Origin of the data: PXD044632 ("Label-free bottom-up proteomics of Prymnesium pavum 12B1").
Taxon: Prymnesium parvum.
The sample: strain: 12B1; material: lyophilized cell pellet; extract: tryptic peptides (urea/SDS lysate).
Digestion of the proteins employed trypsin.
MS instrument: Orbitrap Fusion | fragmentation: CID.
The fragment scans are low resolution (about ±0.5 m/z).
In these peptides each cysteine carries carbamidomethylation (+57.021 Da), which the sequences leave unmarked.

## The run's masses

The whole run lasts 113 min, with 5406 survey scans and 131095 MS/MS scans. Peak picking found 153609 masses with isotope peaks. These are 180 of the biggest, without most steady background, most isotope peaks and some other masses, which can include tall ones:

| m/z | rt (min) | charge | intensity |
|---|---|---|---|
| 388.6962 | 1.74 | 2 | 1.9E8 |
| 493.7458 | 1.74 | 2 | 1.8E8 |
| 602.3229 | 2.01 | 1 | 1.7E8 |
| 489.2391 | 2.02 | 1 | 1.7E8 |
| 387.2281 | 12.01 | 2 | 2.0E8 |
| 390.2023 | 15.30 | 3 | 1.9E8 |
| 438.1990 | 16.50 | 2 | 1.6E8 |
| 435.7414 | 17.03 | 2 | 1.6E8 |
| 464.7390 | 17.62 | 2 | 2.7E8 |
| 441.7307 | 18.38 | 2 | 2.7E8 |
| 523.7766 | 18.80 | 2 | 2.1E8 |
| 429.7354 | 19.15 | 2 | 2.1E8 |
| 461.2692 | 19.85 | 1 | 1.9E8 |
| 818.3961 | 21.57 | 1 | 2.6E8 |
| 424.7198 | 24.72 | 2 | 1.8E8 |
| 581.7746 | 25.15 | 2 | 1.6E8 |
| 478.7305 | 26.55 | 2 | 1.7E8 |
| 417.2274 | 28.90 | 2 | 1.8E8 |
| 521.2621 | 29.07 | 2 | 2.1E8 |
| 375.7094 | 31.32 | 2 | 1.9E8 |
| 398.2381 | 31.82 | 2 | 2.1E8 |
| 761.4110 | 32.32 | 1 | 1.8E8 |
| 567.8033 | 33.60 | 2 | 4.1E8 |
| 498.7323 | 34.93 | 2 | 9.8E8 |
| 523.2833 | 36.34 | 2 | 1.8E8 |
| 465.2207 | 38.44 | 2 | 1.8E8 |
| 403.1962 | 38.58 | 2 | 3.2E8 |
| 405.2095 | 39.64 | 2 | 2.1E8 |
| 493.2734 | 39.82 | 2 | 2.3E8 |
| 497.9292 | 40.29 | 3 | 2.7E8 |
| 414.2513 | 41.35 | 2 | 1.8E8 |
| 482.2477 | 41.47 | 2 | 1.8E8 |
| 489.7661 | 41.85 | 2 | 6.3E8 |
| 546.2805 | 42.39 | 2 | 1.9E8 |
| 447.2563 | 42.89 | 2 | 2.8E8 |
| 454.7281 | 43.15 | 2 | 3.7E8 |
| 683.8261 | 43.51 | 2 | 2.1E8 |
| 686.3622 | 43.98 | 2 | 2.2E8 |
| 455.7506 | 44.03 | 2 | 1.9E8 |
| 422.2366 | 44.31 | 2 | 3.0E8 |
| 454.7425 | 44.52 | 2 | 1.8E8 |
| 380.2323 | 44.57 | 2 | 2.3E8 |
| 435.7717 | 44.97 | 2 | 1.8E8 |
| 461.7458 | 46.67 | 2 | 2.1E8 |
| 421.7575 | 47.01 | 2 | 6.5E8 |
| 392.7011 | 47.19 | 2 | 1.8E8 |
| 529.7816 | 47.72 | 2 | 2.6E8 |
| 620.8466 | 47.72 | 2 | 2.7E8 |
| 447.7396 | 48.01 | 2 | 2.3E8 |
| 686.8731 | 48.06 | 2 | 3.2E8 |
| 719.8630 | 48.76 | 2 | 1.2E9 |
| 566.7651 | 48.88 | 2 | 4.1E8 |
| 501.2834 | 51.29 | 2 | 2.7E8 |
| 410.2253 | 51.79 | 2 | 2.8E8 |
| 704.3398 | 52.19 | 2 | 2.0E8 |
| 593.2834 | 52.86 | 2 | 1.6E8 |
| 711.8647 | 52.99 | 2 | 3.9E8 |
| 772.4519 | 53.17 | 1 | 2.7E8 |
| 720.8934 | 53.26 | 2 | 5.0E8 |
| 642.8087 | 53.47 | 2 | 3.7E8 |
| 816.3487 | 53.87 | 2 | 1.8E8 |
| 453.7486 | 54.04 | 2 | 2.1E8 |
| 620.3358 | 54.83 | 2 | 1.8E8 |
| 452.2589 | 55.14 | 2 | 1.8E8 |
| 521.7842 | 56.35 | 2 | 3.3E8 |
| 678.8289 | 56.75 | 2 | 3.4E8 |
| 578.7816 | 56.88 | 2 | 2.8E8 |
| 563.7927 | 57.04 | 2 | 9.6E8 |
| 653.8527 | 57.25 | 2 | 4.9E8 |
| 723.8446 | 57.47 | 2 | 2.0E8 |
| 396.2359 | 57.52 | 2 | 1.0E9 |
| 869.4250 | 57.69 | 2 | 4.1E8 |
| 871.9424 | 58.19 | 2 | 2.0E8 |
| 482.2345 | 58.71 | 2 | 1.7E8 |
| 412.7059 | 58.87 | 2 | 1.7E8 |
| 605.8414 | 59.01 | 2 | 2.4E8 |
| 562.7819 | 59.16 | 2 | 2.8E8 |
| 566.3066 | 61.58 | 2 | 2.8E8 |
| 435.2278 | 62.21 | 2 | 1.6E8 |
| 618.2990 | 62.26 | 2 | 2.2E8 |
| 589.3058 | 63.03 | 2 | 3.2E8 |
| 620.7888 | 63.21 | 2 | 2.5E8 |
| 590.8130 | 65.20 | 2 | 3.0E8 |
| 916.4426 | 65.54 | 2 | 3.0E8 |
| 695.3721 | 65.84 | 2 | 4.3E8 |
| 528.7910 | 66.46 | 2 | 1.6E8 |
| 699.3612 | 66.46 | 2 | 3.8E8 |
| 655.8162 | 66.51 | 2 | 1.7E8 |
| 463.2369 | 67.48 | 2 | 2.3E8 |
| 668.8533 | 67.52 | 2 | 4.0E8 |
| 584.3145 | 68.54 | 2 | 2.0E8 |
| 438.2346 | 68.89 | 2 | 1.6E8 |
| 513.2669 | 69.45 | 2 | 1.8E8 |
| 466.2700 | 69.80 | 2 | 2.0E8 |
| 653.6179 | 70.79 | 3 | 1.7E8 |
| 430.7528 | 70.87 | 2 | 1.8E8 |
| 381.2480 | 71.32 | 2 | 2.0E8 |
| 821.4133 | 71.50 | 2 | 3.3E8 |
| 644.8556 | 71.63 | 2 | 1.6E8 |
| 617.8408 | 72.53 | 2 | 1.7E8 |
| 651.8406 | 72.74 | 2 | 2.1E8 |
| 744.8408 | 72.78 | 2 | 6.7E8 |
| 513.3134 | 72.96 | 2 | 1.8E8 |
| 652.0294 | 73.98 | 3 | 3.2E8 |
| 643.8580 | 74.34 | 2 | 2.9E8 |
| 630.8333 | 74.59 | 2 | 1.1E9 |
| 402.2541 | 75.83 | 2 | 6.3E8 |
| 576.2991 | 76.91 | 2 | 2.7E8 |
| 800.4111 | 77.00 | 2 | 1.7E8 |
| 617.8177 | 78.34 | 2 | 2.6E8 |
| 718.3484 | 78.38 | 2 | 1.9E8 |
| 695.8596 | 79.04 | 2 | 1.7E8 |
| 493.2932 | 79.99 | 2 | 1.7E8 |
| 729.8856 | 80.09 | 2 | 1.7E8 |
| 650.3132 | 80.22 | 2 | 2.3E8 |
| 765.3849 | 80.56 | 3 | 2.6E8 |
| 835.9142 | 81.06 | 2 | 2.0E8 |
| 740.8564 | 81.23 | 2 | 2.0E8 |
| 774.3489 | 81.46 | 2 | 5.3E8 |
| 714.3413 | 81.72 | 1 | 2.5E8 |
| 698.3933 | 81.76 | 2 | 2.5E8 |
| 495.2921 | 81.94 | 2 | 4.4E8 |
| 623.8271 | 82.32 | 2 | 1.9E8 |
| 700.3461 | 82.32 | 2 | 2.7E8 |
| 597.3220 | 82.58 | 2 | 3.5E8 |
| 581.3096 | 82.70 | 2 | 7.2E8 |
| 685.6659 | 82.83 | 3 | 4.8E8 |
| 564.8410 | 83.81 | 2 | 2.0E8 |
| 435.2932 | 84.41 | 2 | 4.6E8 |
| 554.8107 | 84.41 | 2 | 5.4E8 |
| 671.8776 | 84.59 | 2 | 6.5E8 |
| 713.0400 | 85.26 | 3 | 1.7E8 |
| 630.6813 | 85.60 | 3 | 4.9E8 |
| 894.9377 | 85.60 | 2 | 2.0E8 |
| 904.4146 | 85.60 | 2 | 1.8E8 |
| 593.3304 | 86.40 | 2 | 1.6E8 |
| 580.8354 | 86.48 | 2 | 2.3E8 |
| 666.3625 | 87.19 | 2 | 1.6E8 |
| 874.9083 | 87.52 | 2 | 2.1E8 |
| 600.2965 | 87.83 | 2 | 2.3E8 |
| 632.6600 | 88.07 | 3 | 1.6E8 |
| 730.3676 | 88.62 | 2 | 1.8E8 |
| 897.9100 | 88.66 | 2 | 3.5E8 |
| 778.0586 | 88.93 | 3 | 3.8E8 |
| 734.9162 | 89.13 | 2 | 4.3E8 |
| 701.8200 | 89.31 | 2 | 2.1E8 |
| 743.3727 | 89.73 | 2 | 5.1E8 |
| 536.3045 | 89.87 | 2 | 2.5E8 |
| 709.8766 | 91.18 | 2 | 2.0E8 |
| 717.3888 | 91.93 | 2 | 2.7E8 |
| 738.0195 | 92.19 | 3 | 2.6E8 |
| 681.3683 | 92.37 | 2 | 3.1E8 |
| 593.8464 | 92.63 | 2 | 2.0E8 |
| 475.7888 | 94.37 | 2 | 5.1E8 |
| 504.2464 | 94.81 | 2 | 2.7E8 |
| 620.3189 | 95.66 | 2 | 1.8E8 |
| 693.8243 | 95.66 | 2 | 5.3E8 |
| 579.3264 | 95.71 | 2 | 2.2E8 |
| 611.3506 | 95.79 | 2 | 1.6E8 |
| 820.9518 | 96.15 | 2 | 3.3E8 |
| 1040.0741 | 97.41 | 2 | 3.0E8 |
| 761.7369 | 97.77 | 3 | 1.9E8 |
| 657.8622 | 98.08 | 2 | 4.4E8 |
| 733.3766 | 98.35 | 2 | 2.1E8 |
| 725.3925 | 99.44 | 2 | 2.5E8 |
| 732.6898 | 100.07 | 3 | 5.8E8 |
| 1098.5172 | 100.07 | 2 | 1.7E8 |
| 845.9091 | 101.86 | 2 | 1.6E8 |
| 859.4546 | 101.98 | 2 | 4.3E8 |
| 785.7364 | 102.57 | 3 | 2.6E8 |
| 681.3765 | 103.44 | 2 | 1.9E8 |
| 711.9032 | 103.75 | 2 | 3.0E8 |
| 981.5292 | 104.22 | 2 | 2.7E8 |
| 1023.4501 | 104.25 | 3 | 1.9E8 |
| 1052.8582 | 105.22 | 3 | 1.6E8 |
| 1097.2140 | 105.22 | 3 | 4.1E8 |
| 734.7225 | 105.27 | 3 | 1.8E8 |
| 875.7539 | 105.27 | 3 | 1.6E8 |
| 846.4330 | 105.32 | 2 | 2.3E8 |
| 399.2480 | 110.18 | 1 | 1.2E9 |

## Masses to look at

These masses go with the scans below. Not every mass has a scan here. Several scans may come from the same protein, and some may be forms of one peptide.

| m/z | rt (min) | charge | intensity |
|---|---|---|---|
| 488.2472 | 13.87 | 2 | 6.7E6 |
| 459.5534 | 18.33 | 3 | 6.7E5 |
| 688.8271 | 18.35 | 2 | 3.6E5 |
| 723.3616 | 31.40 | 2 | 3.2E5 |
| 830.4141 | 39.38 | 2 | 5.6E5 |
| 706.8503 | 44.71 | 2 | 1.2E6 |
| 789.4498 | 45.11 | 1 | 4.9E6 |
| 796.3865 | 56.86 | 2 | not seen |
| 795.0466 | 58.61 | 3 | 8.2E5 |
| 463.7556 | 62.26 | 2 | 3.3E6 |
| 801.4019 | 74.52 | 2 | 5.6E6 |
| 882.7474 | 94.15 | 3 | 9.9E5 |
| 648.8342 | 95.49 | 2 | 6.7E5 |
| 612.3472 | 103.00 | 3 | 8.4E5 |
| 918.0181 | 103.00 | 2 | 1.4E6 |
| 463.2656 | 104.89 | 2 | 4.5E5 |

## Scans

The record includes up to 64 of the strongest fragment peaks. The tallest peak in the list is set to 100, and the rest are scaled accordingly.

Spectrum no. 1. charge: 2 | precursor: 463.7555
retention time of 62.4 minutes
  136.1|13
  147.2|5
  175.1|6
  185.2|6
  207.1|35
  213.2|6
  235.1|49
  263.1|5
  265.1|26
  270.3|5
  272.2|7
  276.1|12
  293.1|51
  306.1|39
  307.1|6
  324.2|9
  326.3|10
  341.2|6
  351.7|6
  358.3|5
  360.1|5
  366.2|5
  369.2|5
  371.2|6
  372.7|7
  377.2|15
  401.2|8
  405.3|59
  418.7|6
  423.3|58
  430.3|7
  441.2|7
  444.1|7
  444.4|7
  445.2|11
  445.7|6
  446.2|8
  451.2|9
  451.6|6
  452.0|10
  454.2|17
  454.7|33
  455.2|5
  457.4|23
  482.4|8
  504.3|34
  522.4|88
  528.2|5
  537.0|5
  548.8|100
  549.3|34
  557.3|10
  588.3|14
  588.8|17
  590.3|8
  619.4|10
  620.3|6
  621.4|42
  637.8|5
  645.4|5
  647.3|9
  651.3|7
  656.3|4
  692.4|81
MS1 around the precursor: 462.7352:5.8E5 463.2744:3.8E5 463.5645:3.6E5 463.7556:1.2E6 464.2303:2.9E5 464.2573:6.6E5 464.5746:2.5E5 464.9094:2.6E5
Candidate: AYAVVFTR
Assignment confidence: 99%
Competing matches: -
Protein: Thioredoxin-like fold domain-containing protein (AB1Y20_015803, A0AB34JYT0)
Peak identities: 175.1 y1; 276.1 y2; 423.3 y3; 522.4 y4; 621.4 y5; 692.4 y6; 235.1 b2; 306.1 b3; 405.3 b4; 504.3 b5; 651.3 b6; 207.1 a2; 377.2 a4; 454.7 precursor-18^2+; 136.1 Y immonium

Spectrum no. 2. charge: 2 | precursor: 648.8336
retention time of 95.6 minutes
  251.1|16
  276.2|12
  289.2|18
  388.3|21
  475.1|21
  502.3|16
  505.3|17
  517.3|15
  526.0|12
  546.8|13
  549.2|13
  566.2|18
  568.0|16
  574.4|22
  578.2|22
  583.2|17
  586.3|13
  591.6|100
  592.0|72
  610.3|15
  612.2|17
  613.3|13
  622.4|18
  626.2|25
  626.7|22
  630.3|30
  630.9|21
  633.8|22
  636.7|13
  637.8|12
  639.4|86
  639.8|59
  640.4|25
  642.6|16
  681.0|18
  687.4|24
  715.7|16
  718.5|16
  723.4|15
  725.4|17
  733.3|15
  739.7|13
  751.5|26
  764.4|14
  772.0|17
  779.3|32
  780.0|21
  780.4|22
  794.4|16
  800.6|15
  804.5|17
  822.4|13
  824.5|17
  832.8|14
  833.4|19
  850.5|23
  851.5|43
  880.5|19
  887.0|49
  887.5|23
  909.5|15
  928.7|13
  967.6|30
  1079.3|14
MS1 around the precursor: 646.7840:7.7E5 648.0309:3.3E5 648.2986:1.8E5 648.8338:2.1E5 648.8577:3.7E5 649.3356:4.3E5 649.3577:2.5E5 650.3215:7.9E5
Candidate: DTLSEYLSVAAK
Assignment confidence: 99%
Competing matches: -
Protein: Component of oligomeric Golgi complex 3 (AB1Y20_012935, A0AB34IJZ8)
Peak identities: 289.2 y3; 388.3 y4; 751.5 y7; 880.5 y8; 967.6 y9; 591.6 y11^2+; 822.4 b7; 909.5 b8; 804.5 b7-18; 639.4 precursor-18^2+

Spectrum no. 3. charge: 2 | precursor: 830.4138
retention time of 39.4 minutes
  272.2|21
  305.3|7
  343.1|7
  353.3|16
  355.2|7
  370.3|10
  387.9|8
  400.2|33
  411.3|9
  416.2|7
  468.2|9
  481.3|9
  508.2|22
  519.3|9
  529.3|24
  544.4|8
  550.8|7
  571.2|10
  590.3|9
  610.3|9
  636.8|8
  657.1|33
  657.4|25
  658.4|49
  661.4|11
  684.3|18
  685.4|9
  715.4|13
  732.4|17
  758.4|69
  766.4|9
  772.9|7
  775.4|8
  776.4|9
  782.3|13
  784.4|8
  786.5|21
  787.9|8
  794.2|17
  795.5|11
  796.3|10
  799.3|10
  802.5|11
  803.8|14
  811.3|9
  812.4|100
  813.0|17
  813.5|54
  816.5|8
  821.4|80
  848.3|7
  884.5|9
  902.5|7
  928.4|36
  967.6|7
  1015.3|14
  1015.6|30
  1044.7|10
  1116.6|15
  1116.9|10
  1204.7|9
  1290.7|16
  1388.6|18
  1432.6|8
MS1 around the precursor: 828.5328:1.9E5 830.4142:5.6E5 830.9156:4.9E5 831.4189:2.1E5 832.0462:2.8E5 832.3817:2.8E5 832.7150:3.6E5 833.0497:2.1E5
Candidate: QVAASSTSVATGAEGAPR
Assignment confidence: 99%
Competing matches: -
Protein: Replication termination factor 2 (AB1Y20_015767, A0AB34JXQ5)
Peak identities: 272.2 y2; 343.1 y3; 400.2 y4; 529.3 y5; 657.1 y7; 758.4 y8; 928.4 y10; 1015.6 y11; 508.2 y11^2+; 1116.6 y12; 1290.7 y14; 1432.6 y16; 766.4 y17^2+; 370.3 b4; 544.4 b6; 732.4 b8; 902.5 b10; 1388.6 b16; 812.4 y9-17; 636.8 y14-18^2+; 353.3 b4-17; 715.4 b8-17; 884.5 b10-18; 821.4 precursor-18^2+

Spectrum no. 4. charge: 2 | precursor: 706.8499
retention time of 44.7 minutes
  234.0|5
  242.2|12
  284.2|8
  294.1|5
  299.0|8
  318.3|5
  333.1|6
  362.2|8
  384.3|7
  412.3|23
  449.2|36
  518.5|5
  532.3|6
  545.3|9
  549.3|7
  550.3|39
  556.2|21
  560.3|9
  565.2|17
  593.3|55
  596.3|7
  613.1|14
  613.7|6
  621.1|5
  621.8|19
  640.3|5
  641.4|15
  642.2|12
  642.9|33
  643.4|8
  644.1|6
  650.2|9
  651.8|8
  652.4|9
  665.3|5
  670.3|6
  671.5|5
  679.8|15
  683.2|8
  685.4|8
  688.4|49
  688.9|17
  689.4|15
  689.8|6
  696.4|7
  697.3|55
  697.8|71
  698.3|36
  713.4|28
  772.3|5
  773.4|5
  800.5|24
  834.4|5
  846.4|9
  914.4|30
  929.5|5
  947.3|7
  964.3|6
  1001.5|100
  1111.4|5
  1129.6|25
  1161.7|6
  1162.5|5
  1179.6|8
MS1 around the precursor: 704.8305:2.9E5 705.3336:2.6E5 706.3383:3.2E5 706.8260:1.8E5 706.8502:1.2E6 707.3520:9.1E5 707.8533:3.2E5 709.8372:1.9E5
Candidate: LGLQSNSYTSQSK
Assignment confidence: 99%
Competing matches: -
Protein: AAA+ ATPase domain-containing protein (AB1Y20_014482, A0AB34IG02)
Peak identities: 362.2 y3; 449.2 y4; 550.3 y5; 713.4 y6; 800.5 y7; 914.4 y8; 1001.5 y9; 1129.6 y10; 565.2 y10^2+; 621.8 y11^2+; 284.2 b3; 412.3 b4; 1179.6 b11; 532.3 y5-18; 696.4 y6-17; 1111.4 y10-18; 556.2 y10-18^2+; 641.4 y12-18^2+; 596.3 b6-17; 683.2 b7-17; 846.4 b8-17; 1161.7 b11-18; 384.3 a4; 697.8 precursor-18^2+

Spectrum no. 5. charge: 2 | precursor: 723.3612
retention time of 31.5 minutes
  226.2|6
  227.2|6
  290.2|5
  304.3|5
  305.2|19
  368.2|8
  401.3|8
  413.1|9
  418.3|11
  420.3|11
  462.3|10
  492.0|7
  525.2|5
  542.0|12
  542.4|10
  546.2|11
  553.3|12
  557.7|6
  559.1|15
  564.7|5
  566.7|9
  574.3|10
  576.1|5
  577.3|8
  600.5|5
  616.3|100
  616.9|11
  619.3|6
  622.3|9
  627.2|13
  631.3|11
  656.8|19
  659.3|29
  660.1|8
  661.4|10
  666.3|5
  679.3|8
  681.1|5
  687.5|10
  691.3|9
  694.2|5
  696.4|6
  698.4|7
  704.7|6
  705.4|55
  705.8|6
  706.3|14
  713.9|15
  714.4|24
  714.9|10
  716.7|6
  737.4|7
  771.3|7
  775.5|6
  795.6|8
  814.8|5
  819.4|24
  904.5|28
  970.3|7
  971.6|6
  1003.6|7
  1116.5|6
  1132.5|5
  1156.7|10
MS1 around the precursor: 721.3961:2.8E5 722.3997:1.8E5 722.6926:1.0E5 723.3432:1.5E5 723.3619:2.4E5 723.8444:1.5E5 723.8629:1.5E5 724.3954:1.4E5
Candidate: ALEEVENSGVKRD
Assignment confidence: 99%
Competing matches: -
Protein: Thioredoxin-like fold domain-containing protein (AB1Y20_015803, A0AB34JYT0)
Peak identities: 290.2 y2; 418.3 y3; 574.3 y5; 661.4 y6; 775.5 y7; 904.5 y8; 1003.6 y9; 1132.5 y10; 631.3 y11^2+; 542.4 b5; 1156.7 b11; 401.3 y3-17; 714.4 precursor-18^2+

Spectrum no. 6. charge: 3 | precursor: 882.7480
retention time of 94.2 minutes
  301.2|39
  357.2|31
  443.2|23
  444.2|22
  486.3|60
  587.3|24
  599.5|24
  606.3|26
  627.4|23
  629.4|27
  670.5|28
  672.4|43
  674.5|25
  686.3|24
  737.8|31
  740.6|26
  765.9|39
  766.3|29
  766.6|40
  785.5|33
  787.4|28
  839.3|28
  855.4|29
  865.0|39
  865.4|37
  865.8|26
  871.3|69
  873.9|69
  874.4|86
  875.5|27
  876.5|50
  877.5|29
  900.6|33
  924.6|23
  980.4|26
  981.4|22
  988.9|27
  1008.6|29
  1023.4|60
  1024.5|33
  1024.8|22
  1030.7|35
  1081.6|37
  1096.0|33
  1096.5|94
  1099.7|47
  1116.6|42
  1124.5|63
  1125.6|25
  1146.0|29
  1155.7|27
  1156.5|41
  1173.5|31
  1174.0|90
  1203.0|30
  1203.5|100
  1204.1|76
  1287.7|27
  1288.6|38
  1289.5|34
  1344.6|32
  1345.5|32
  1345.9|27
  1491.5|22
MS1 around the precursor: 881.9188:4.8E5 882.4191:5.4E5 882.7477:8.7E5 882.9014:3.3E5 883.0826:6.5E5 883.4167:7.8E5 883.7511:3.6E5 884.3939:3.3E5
Candidate: LQDVSQQMSHGFGDSEDDAIVVLR
Assignment confidence: 99%
Competing matches: -
Protein: Component of oligomeric Golgi complex 3 (AB1Y20_012935, A0AB34IJZ8)
Peak identities: 486.3 y4; 599.5 y5; 670.5 y6; 785.5 y7; 900.6 y8; 1116.6 y10; 1288.6 y12; 924.6 y17^2+; 1096.5 y20^2+; 1146.0 y21^2+; 1203.5 y22^2+; 357.2 b3; 606.3 b11^2+; 765.9 b14^2+; 873.9 b16^2+; 1024.8 b19^2+; 988.9 b18^2+ or y18^2+; 1289.5 y12 13C

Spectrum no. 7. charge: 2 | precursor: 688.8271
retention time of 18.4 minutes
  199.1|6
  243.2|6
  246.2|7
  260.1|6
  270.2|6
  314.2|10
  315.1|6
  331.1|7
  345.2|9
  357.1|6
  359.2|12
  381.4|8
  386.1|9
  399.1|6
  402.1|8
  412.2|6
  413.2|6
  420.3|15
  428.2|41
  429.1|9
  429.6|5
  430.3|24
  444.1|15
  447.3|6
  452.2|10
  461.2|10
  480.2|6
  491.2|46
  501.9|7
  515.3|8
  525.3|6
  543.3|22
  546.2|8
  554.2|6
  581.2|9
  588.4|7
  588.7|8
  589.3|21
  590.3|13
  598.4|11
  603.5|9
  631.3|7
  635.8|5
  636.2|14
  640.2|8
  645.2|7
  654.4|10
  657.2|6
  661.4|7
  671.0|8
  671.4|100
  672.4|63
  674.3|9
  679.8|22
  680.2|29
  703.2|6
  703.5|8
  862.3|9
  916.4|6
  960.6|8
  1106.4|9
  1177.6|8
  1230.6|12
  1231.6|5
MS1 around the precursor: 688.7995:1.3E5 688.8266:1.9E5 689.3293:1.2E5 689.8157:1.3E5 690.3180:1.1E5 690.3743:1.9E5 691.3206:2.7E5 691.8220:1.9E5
Candidate: AETDEKIENAEK
Assignment confidence: 99%
Competing matches: -
Protein: AAA+ ATPase domain-containing protein (AB1Y20_014482, A0AB34IG02)
Peak identities: 461.2 y4; 703.5 y6; 960.6 y8; 589.3 y10^2+; 546.2 b5; 674.3 b6; 916.4 b8; 1230.6 b11; 444.1 y4-17; 399.1 b4-18; 657.2 b6-17; 679.8 precursor-18^2+; 1231.6 b11 13C

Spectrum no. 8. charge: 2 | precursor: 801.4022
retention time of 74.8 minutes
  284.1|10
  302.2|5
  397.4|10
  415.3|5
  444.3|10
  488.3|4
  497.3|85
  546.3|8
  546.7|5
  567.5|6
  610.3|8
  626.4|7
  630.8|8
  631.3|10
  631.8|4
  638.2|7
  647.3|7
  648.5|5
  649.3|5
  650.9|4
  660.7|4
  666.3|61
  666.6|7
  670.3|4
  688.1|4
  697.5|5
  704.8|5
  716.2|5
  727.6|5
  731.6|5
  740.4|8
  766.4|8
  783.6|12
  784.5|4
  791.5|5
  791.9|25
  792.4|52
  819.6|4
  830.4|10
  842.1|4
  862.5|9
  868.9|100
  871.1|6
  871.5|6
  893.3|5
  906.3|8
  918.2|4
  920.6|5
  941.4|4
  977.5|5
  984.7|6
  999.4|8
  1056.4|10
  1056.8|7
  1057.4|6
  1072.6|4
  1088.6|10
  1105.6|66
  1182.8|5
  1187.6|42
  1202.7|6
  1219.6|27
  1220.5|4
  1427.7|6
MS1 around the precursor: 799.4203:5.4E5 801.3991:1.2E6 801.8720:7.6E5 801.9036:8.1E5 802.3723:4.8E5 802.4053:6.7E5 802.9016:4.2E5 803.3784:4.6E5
Candidate: SLTLPLASDGDGQAEK
Assignment confidence: 55%
Competing matches: none of these (45%)
Protein: Thioredoxin-like fold domain-containing protein (AB1Y20_015803, A0AB34JYT0), if the peptide is right
Peak identities: 647.3 y6; 906.3 y9; 977.5 y10; 1187.6 y12; 650.9 y13^2+; 302.2 b3; 415.3 b4; 783.6 b8; 1072.6 y11-18; 284.1 b3-18; 397.4 b4-18; 1427.7 a15; 792.4 precursor-18^2+; 784.5 b8 13C

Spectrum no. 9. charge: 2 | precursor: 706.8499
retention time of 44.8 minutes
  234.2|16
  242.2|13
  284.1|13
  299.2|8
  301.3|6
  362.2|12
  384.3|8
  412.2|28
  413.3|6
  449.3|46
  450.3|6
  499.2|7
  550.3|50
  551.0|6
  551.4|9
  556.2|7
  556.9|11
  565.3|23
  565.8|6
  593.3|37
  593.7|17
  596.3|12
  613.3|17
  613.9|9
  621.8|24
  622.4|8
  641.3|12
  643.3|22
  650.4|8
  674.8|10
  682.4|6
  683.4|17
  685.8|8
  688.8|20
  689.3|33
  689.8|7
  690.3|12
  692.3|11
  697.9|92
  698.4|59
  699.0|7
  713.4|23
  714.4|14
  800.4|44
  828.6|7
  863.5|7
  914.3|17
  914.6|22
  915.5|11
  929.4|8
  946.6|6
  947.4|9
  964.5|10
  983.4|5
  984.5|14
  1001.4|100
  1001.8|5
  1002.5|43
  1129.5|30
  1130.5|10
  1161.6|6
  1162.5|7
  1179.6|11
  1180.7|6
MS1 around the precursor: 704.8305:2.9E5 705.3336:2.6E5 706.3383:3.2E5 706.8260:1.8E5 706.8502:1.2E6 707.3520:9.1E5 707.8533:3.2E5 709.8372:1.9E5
The same precursor as scan 4 and at about the same time. Recurring here: scan 4's y5, y6, y7, y8, y9, y10, y10^2+ and y11^2+.
Candidate: LGLQSNSYTSQSK
Assignment confidence: 99%
Competing matches: -
Protein: AAA+ ATPase domain-containing protein (AB1Y20_014482, A0AB34IG02)
Peak identities: 234.2 y2; 362.2 y3; 449.3 y4; 550.3 y5; 713.4 y6; 800.4 y7; 914.3 y8; 1001.4 y9; 1129.5 y10; 565.3 y10^2+; 621.8 y11^2+; 650.4 y12^2+; 284.1 b3; 412.2 b4; 499.2 b5; 613.3 b6; 863.5 b8; 964.5 b9; 1179.6 b11; 983.4 y9-18; 984.5 y9-17; 556.2 y10-18^2+; 641.3 y12-18^2+; 596.3 b6-17; 682.4 b7-18; 947.4 b9-17; 1161.6 b11-18; 1162.5 b11-17; 384.3 a4; 697.9 precursor-18^2+; 413.3 b4 13C; 450.3 y4 13C; 1130.5 y10 13C; 1180.7 b11 13C

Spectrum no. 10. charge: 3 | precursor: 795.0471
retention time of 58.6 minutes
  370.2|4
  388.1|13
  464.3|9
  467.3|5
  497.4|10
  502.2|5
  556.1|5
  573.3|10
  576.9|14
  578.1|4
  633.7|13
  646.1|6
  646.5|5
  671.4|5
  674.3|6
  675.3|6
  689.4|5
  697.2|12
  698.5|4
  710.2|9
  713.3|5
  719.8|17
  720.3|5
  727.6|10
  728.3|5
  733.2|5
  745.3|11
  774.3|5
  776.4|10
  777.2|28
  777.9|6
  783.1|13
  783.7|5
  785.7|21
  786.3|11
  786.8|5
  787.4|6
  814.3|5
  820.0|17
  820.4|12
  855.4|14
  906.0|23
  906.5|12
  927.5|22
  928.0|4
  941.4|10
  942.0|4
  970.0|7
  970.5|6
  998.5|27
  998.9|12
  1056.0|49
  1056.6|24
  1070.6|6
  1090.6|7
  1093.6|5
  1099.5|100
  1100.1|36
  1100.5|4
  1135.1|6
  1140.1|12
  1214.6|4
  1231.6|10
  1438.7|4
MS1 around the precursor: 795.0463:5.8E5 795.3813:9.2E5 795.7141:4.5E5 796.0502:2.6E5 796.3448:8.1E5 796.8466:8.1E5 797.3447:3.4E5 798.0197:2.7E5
Candidate: NASDGGATASITANPQPAIGYHGGR
Assignment confidence: 99%
Competing matches: -
Protein: Serine/threonine-protein phosphatase 4 regulatory subunit 3-like central domain-containing protein (AB1Y20_015385, A0AB34JX00)
Peak identities: 927.5 y9; 464.3 y9^2+; 576.9 y11^2+; 633.7 y12^2+; 776.4 y15^2+; 820.0 y16^2+; 855.4 y17^2+; 906.0 y18^2+; 941.4 y19^2+; 970.0 y20^2+; 998.5 y21^2+; 1056.0 y22^2+; 1099.5 y23^2+; 1135.1 y24^2+; 388.1 b4; 502.2 b6; 573.3 b7; 674.3 b8; 745.3 b9; 1231.6 b14; 777.2 b17^2+; 1090.6 y23-18^2+; 370.2 b4-18; 556.1 b7-17; 728.3 b9-17; 814.3 b10-18; 719.8 y14^2+ or b16-18^2+

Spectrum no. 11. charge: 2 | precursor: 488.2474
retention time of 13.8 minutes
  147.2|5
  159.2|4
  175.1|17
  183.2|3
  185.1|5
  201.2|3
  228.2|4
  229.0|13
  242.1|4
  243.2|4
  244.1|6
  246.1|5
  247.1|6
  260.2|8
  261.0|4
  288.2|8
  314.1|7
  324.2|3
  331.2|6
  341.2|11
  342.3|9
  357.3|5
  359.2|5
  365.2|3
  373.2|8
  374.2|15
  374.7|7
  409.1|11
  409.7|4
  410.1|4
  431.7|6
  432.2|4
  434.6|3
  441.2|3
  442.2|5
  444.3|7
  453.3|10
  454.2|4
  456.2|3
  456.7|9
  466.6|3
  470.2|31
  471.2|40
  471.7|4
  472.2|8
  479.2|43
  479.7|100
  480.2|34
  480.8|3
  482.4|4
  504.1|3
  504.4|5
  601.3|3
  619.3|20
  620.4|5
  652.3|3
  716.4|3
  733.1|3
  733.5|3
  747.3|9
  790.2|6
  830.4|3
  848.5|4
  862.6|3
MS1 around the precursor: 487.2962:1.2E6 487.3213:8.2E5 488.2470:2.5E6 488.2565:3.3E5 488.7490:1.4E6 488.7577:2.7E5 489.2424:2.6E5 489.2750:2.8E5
Candidate: NMEELLAR
Assignment confidence: 65%
Competing matches: none of these (35%)
Protein: Myosin motor domain-containing protein (AB1Y20_014868, A0AB34JW48), if the peptide is right
Peak identities: 175.1 y1; 359.2 y3; 601.3 y5; 504.1 b4; 341.2 y3-18; 229.0 b2-17 or y2-17; 479.2 precursor-18^2+

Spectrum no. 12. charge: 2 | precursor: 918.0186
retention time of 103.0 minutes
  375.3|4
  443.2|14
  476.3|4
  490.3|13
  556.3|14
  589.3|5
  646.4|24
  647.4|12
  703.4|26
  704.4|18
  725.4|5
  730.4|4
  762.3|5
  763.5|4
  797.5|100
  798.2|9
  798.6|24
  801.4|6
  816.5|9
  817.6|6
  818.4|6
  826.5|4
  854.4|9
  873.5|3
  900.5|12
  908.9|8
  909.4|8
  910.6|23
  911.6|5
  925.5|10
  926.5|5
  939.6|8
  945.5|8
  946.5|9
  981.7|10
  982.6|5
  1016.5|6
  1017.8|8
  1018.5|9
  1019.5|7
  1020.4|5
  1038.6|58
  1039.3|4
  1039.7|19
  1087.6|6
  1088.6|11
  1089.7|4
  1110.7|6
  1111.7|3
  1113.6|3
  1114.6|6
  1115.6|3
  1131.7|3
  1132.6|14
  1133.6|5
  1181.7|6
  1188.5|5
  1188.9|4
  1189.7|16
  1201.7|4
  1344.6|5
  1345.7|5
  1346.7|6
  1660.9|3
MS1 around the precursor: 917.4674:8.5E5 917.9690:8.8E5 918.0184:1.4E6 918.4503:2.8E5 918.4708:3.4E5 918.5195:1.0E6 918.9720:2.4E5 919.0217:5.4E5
Candidate: LVGALEAAEALPGGGALAVR
Assignment confidence: 90%
Competing matches: -
Protein: endopeptidase La (AB1Y20_016566, A0AB34ICR3)
Peak identities: 797.5 y9; 910.6 y10; 981.7 y11; 1110.7 y12; 556.3 y12^2+; 1181.7 y13; 725.4 b8; 854.4 b9; 925.5 b10; 1038.6 b11; 1660.9 b19; 826.5 a9; 908.9 precursor-18^2+; 911.6 y10 13C; 926.5 b10 13C; 982.6 y11 13C; 1111.7 y12 13C

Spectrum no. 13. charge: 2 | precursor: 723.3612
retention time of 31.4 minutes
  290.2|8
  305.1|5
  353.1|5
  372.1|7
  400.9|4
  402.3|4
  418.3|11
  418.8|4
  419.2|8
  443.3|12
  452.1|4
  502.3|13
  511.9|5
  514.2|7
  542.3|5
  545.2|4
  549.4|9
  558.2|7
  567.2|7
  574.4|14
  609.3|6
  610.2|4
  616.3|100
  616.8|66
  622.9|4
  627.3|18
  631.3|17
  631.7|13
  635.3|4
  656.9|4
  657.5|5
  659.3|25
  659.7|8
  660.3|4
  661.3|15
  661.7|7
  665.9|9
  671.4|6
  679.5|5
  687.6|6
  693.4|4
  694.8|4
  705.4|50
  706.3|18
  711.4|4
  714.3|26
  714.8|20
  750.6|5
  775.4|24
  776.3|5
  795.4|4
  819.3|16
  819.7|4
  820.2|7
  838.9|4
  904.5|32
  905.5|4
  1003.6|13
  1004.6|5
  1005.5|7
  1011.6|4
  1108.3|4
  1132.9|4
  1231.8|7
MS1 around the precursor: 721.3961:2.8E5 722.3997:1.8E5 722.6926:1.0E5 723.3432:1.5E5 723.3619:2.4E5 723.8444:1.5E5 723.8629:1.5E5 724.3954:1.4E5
Same precursor as scan 5 and at about the same time. The peaks in common include that scan's y2, y3, y5, y6, y7, y8, y9 and y11^2+.
Candidate: ALEEVENSGVKRD
Assignment confidence: 99%
Competing matches: -
Protein: Thioredoxin-like fold domain-containing protein (AB1Y20_015803, A0AB34JYT0)
Peak identities: 290.2 y2; 418.3 y3; 574.4 y5; 661.3 y6; 775.4 y7; 904.5 y8; 1003.6 y9; 502.3 y9^2+; 631.3 y11^2+; 443.3 b4; 542.3 b5; 671.4 b6; 1011.6 b10-17; 714.3 precursor-18^2+; 776.3 y7 13C; 905.5 y8 13C; 1004.6 y9 13C

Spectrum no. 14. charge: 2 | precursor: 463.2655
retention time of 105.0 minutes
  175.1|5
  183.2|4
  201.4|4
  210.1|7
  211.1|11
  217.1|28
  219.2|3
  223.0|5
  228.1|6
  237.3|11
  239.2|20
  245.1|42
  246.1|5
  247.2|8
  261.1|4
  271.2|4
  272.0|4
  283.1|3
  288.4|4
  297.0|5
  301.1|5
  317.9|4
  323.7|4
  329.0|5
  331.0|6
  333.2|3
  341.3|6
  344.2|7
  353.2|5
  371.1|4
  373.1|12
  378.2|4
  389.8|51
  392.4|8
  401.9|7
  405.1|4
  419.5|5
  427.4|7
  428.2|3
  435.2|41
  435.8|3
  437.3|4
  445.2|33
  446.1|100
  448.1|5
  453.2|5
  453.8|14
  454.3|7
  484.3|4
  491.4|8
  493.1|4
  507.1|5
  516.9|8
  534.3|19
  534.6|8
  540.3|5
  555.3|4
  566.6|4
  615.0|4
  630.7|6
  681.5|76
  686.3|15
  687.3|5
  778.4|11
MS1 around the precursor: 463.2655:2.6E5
Candidate: FPFVFIR
Assignment confidence: 99%
Competing matches: -
Protein: Replication termination factor 2 (AB1Y20_015767, A0AB34JXQ5)
Peak identities: 175.1 y1; 288.4 y2; 435.2 y3; 534.3 y4; 681.5 y5; 778.4 y6; 389.8 y6^2+; 245.1 b2; 392.4 b3; 491.4 b4; 271.2 y2-17; 217.1 a2

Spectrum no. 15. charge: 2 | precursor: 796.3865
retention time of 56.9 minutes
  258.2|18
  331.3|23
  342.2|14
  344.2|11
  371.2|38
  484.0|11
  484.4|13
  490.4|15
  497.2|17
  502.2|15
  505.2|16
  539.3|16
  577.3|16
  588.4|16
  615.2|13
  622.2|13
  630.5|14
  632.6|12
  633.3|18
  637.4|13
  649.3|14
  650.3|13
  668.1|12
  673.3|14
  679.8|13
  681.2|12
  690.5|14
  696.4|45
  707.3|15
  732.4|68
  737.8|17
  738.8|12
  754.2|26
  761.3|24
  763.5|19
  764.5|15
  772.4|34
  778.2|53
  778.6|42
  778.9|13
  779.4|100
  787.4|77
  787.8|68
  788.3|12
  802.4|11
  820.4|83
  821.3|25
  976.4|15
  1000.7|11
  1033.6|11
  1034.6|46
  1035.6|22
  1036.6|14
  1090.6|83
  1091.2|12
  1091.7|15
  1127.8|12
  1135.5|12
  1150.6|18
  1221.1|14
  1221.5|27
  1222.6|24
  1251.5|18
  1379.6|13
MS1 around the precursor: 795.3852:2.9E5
Candidate: SIGIMGGGVGGGGSSSPSK
Assignment confidence: 99%
Competing matches: -
Protein: AAA+ ATPase domain-containing protein (AB1Y20_014482, A0AB34IG02)
Peak identities: 331.3 y3; 505.2 y5; 649.3 y7; 763.5 y9; 820.4 y10; 976.4 y12; 1033.6 y13; 1090.6 y14; 1221.5 y15; 668.1 y16^2+; 696.4 y17^2+; 258.2 b3; 371.2 b4; 502.2 b5; 673.3 b8; 772.4 b9; 1000.7 b13; 802.4 y10-18; 484.4 b5-18; 588.4 a7; 787.4 precursor-18^2+; 821.3 y10 13C; 1222.6 y15 13C

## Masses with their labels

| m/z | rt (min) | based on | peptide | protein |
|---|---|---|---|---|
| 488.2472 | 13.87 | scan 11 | NMEELLAR (uncertain) | Myosin motor domain-containing protein (A0AB34JW48), if the peptide is right |
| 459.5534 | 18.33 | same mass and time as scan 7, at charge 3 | AETDEKIENAEK | AAA+ ATPase domain-containing protein (A0AB34IG02) |
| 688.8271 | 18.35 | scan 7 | AETDEKIENAEK | AAA+ ATPase domain-containing protein (A0AB34IG02) |
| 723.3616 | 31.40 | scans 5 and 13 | ALEEVENSGVKRD | Thioredoxin-like fold domain-containing protein (A0AB34JYT0) |
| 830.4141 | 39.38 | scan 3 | QVAASSTSVATGAEGAPR | Replication termination factor 2 (A0AB34JXQ5) |
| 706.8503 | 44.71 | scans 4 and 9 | LGLQSNSYTSQSK | AAA+ ATPase domain-containing protein (A0AB34IG02) |
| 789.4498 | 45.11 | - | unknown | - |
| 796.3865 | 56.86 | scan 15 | SIGIMGGGVGGGGSSSPSK | AAA+ ATPase domain-containing protein (A0AB34IG02) |
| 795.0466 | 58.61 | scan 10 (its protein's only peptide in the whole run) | NASDGGATASITANPQPAIGYHGGR | Serine/threonine-protein phosphatase 4 regulatory subunit 3-like central domain-containing protein (A0AB34JX00) (rests on one peptide) |
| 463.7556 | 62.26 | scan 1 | AYAVVFTR | Thioredoxin-like fold domain-containing protein (A0AB34JYT0) |
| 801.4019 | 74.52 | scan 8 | SLTLPLASDGDGQAEK (uncertain) | Thioredoxin-like fold domain-containing protein (A0AB34JYT0), if the peptide is right |
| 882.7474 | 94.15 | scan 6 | LQDVSQQMSHGFGDSEDDAIVVLR | Component of oligomeric Golgi complex 3 (A0AB34IJZ8) |
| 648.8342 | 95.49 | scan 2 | DTLSEYLSVAAK | Component of oligomeric Golgi complex 3 (A0AB34IJZ8) |
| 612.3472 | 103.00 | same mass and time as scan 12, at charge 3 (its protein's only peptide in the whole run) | LVGALEAAEALPGGGALAVR | endopeptidase La (A0AB34ICR3) (rests on one peptide) |
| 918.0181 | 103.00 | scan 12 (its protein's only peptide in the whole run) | LVGALEAAEALPGGGALAVR | endopeptidase La (A0AB34ICR3) (rests on one peptide) |
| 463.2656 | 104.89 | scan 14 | FPFVFIR | Replication termination factor 2 (A0AB34JXQ5) |

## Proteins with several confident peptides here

- Scans 1, 5 and 13: 2 peptides of Thioredoxin-like fold domain-containing protein (AB1Y20_015803, A0AB34JYT0). These scans cover residues 97-104 and 226-238 of its 238 residues. Scan 8 may belong here too.
- Scans 2 and 6: 2 peptides of Component of oligomeric Golgi complex 3 (AB1Y20_012935, A0AB34IJZ8). These scans cover residues 66-89 and 155-166 of its 235 residues.
- Scans 3 and 14: 2 peptides of Replication termination factor 2 (AB1Y20_015767, A0AB34JXQ5). These scans cover residues 156-162 and 226-243 of its 339 residues.
- Scans 4, 7, 9 and 15: 3 peptides of AAA+ ATPase domain-containing protein (AB1Y20_014482, A0AB34IG02). These scans cover residues 145-157, 343-354 and 594-612 of its 1209 residues.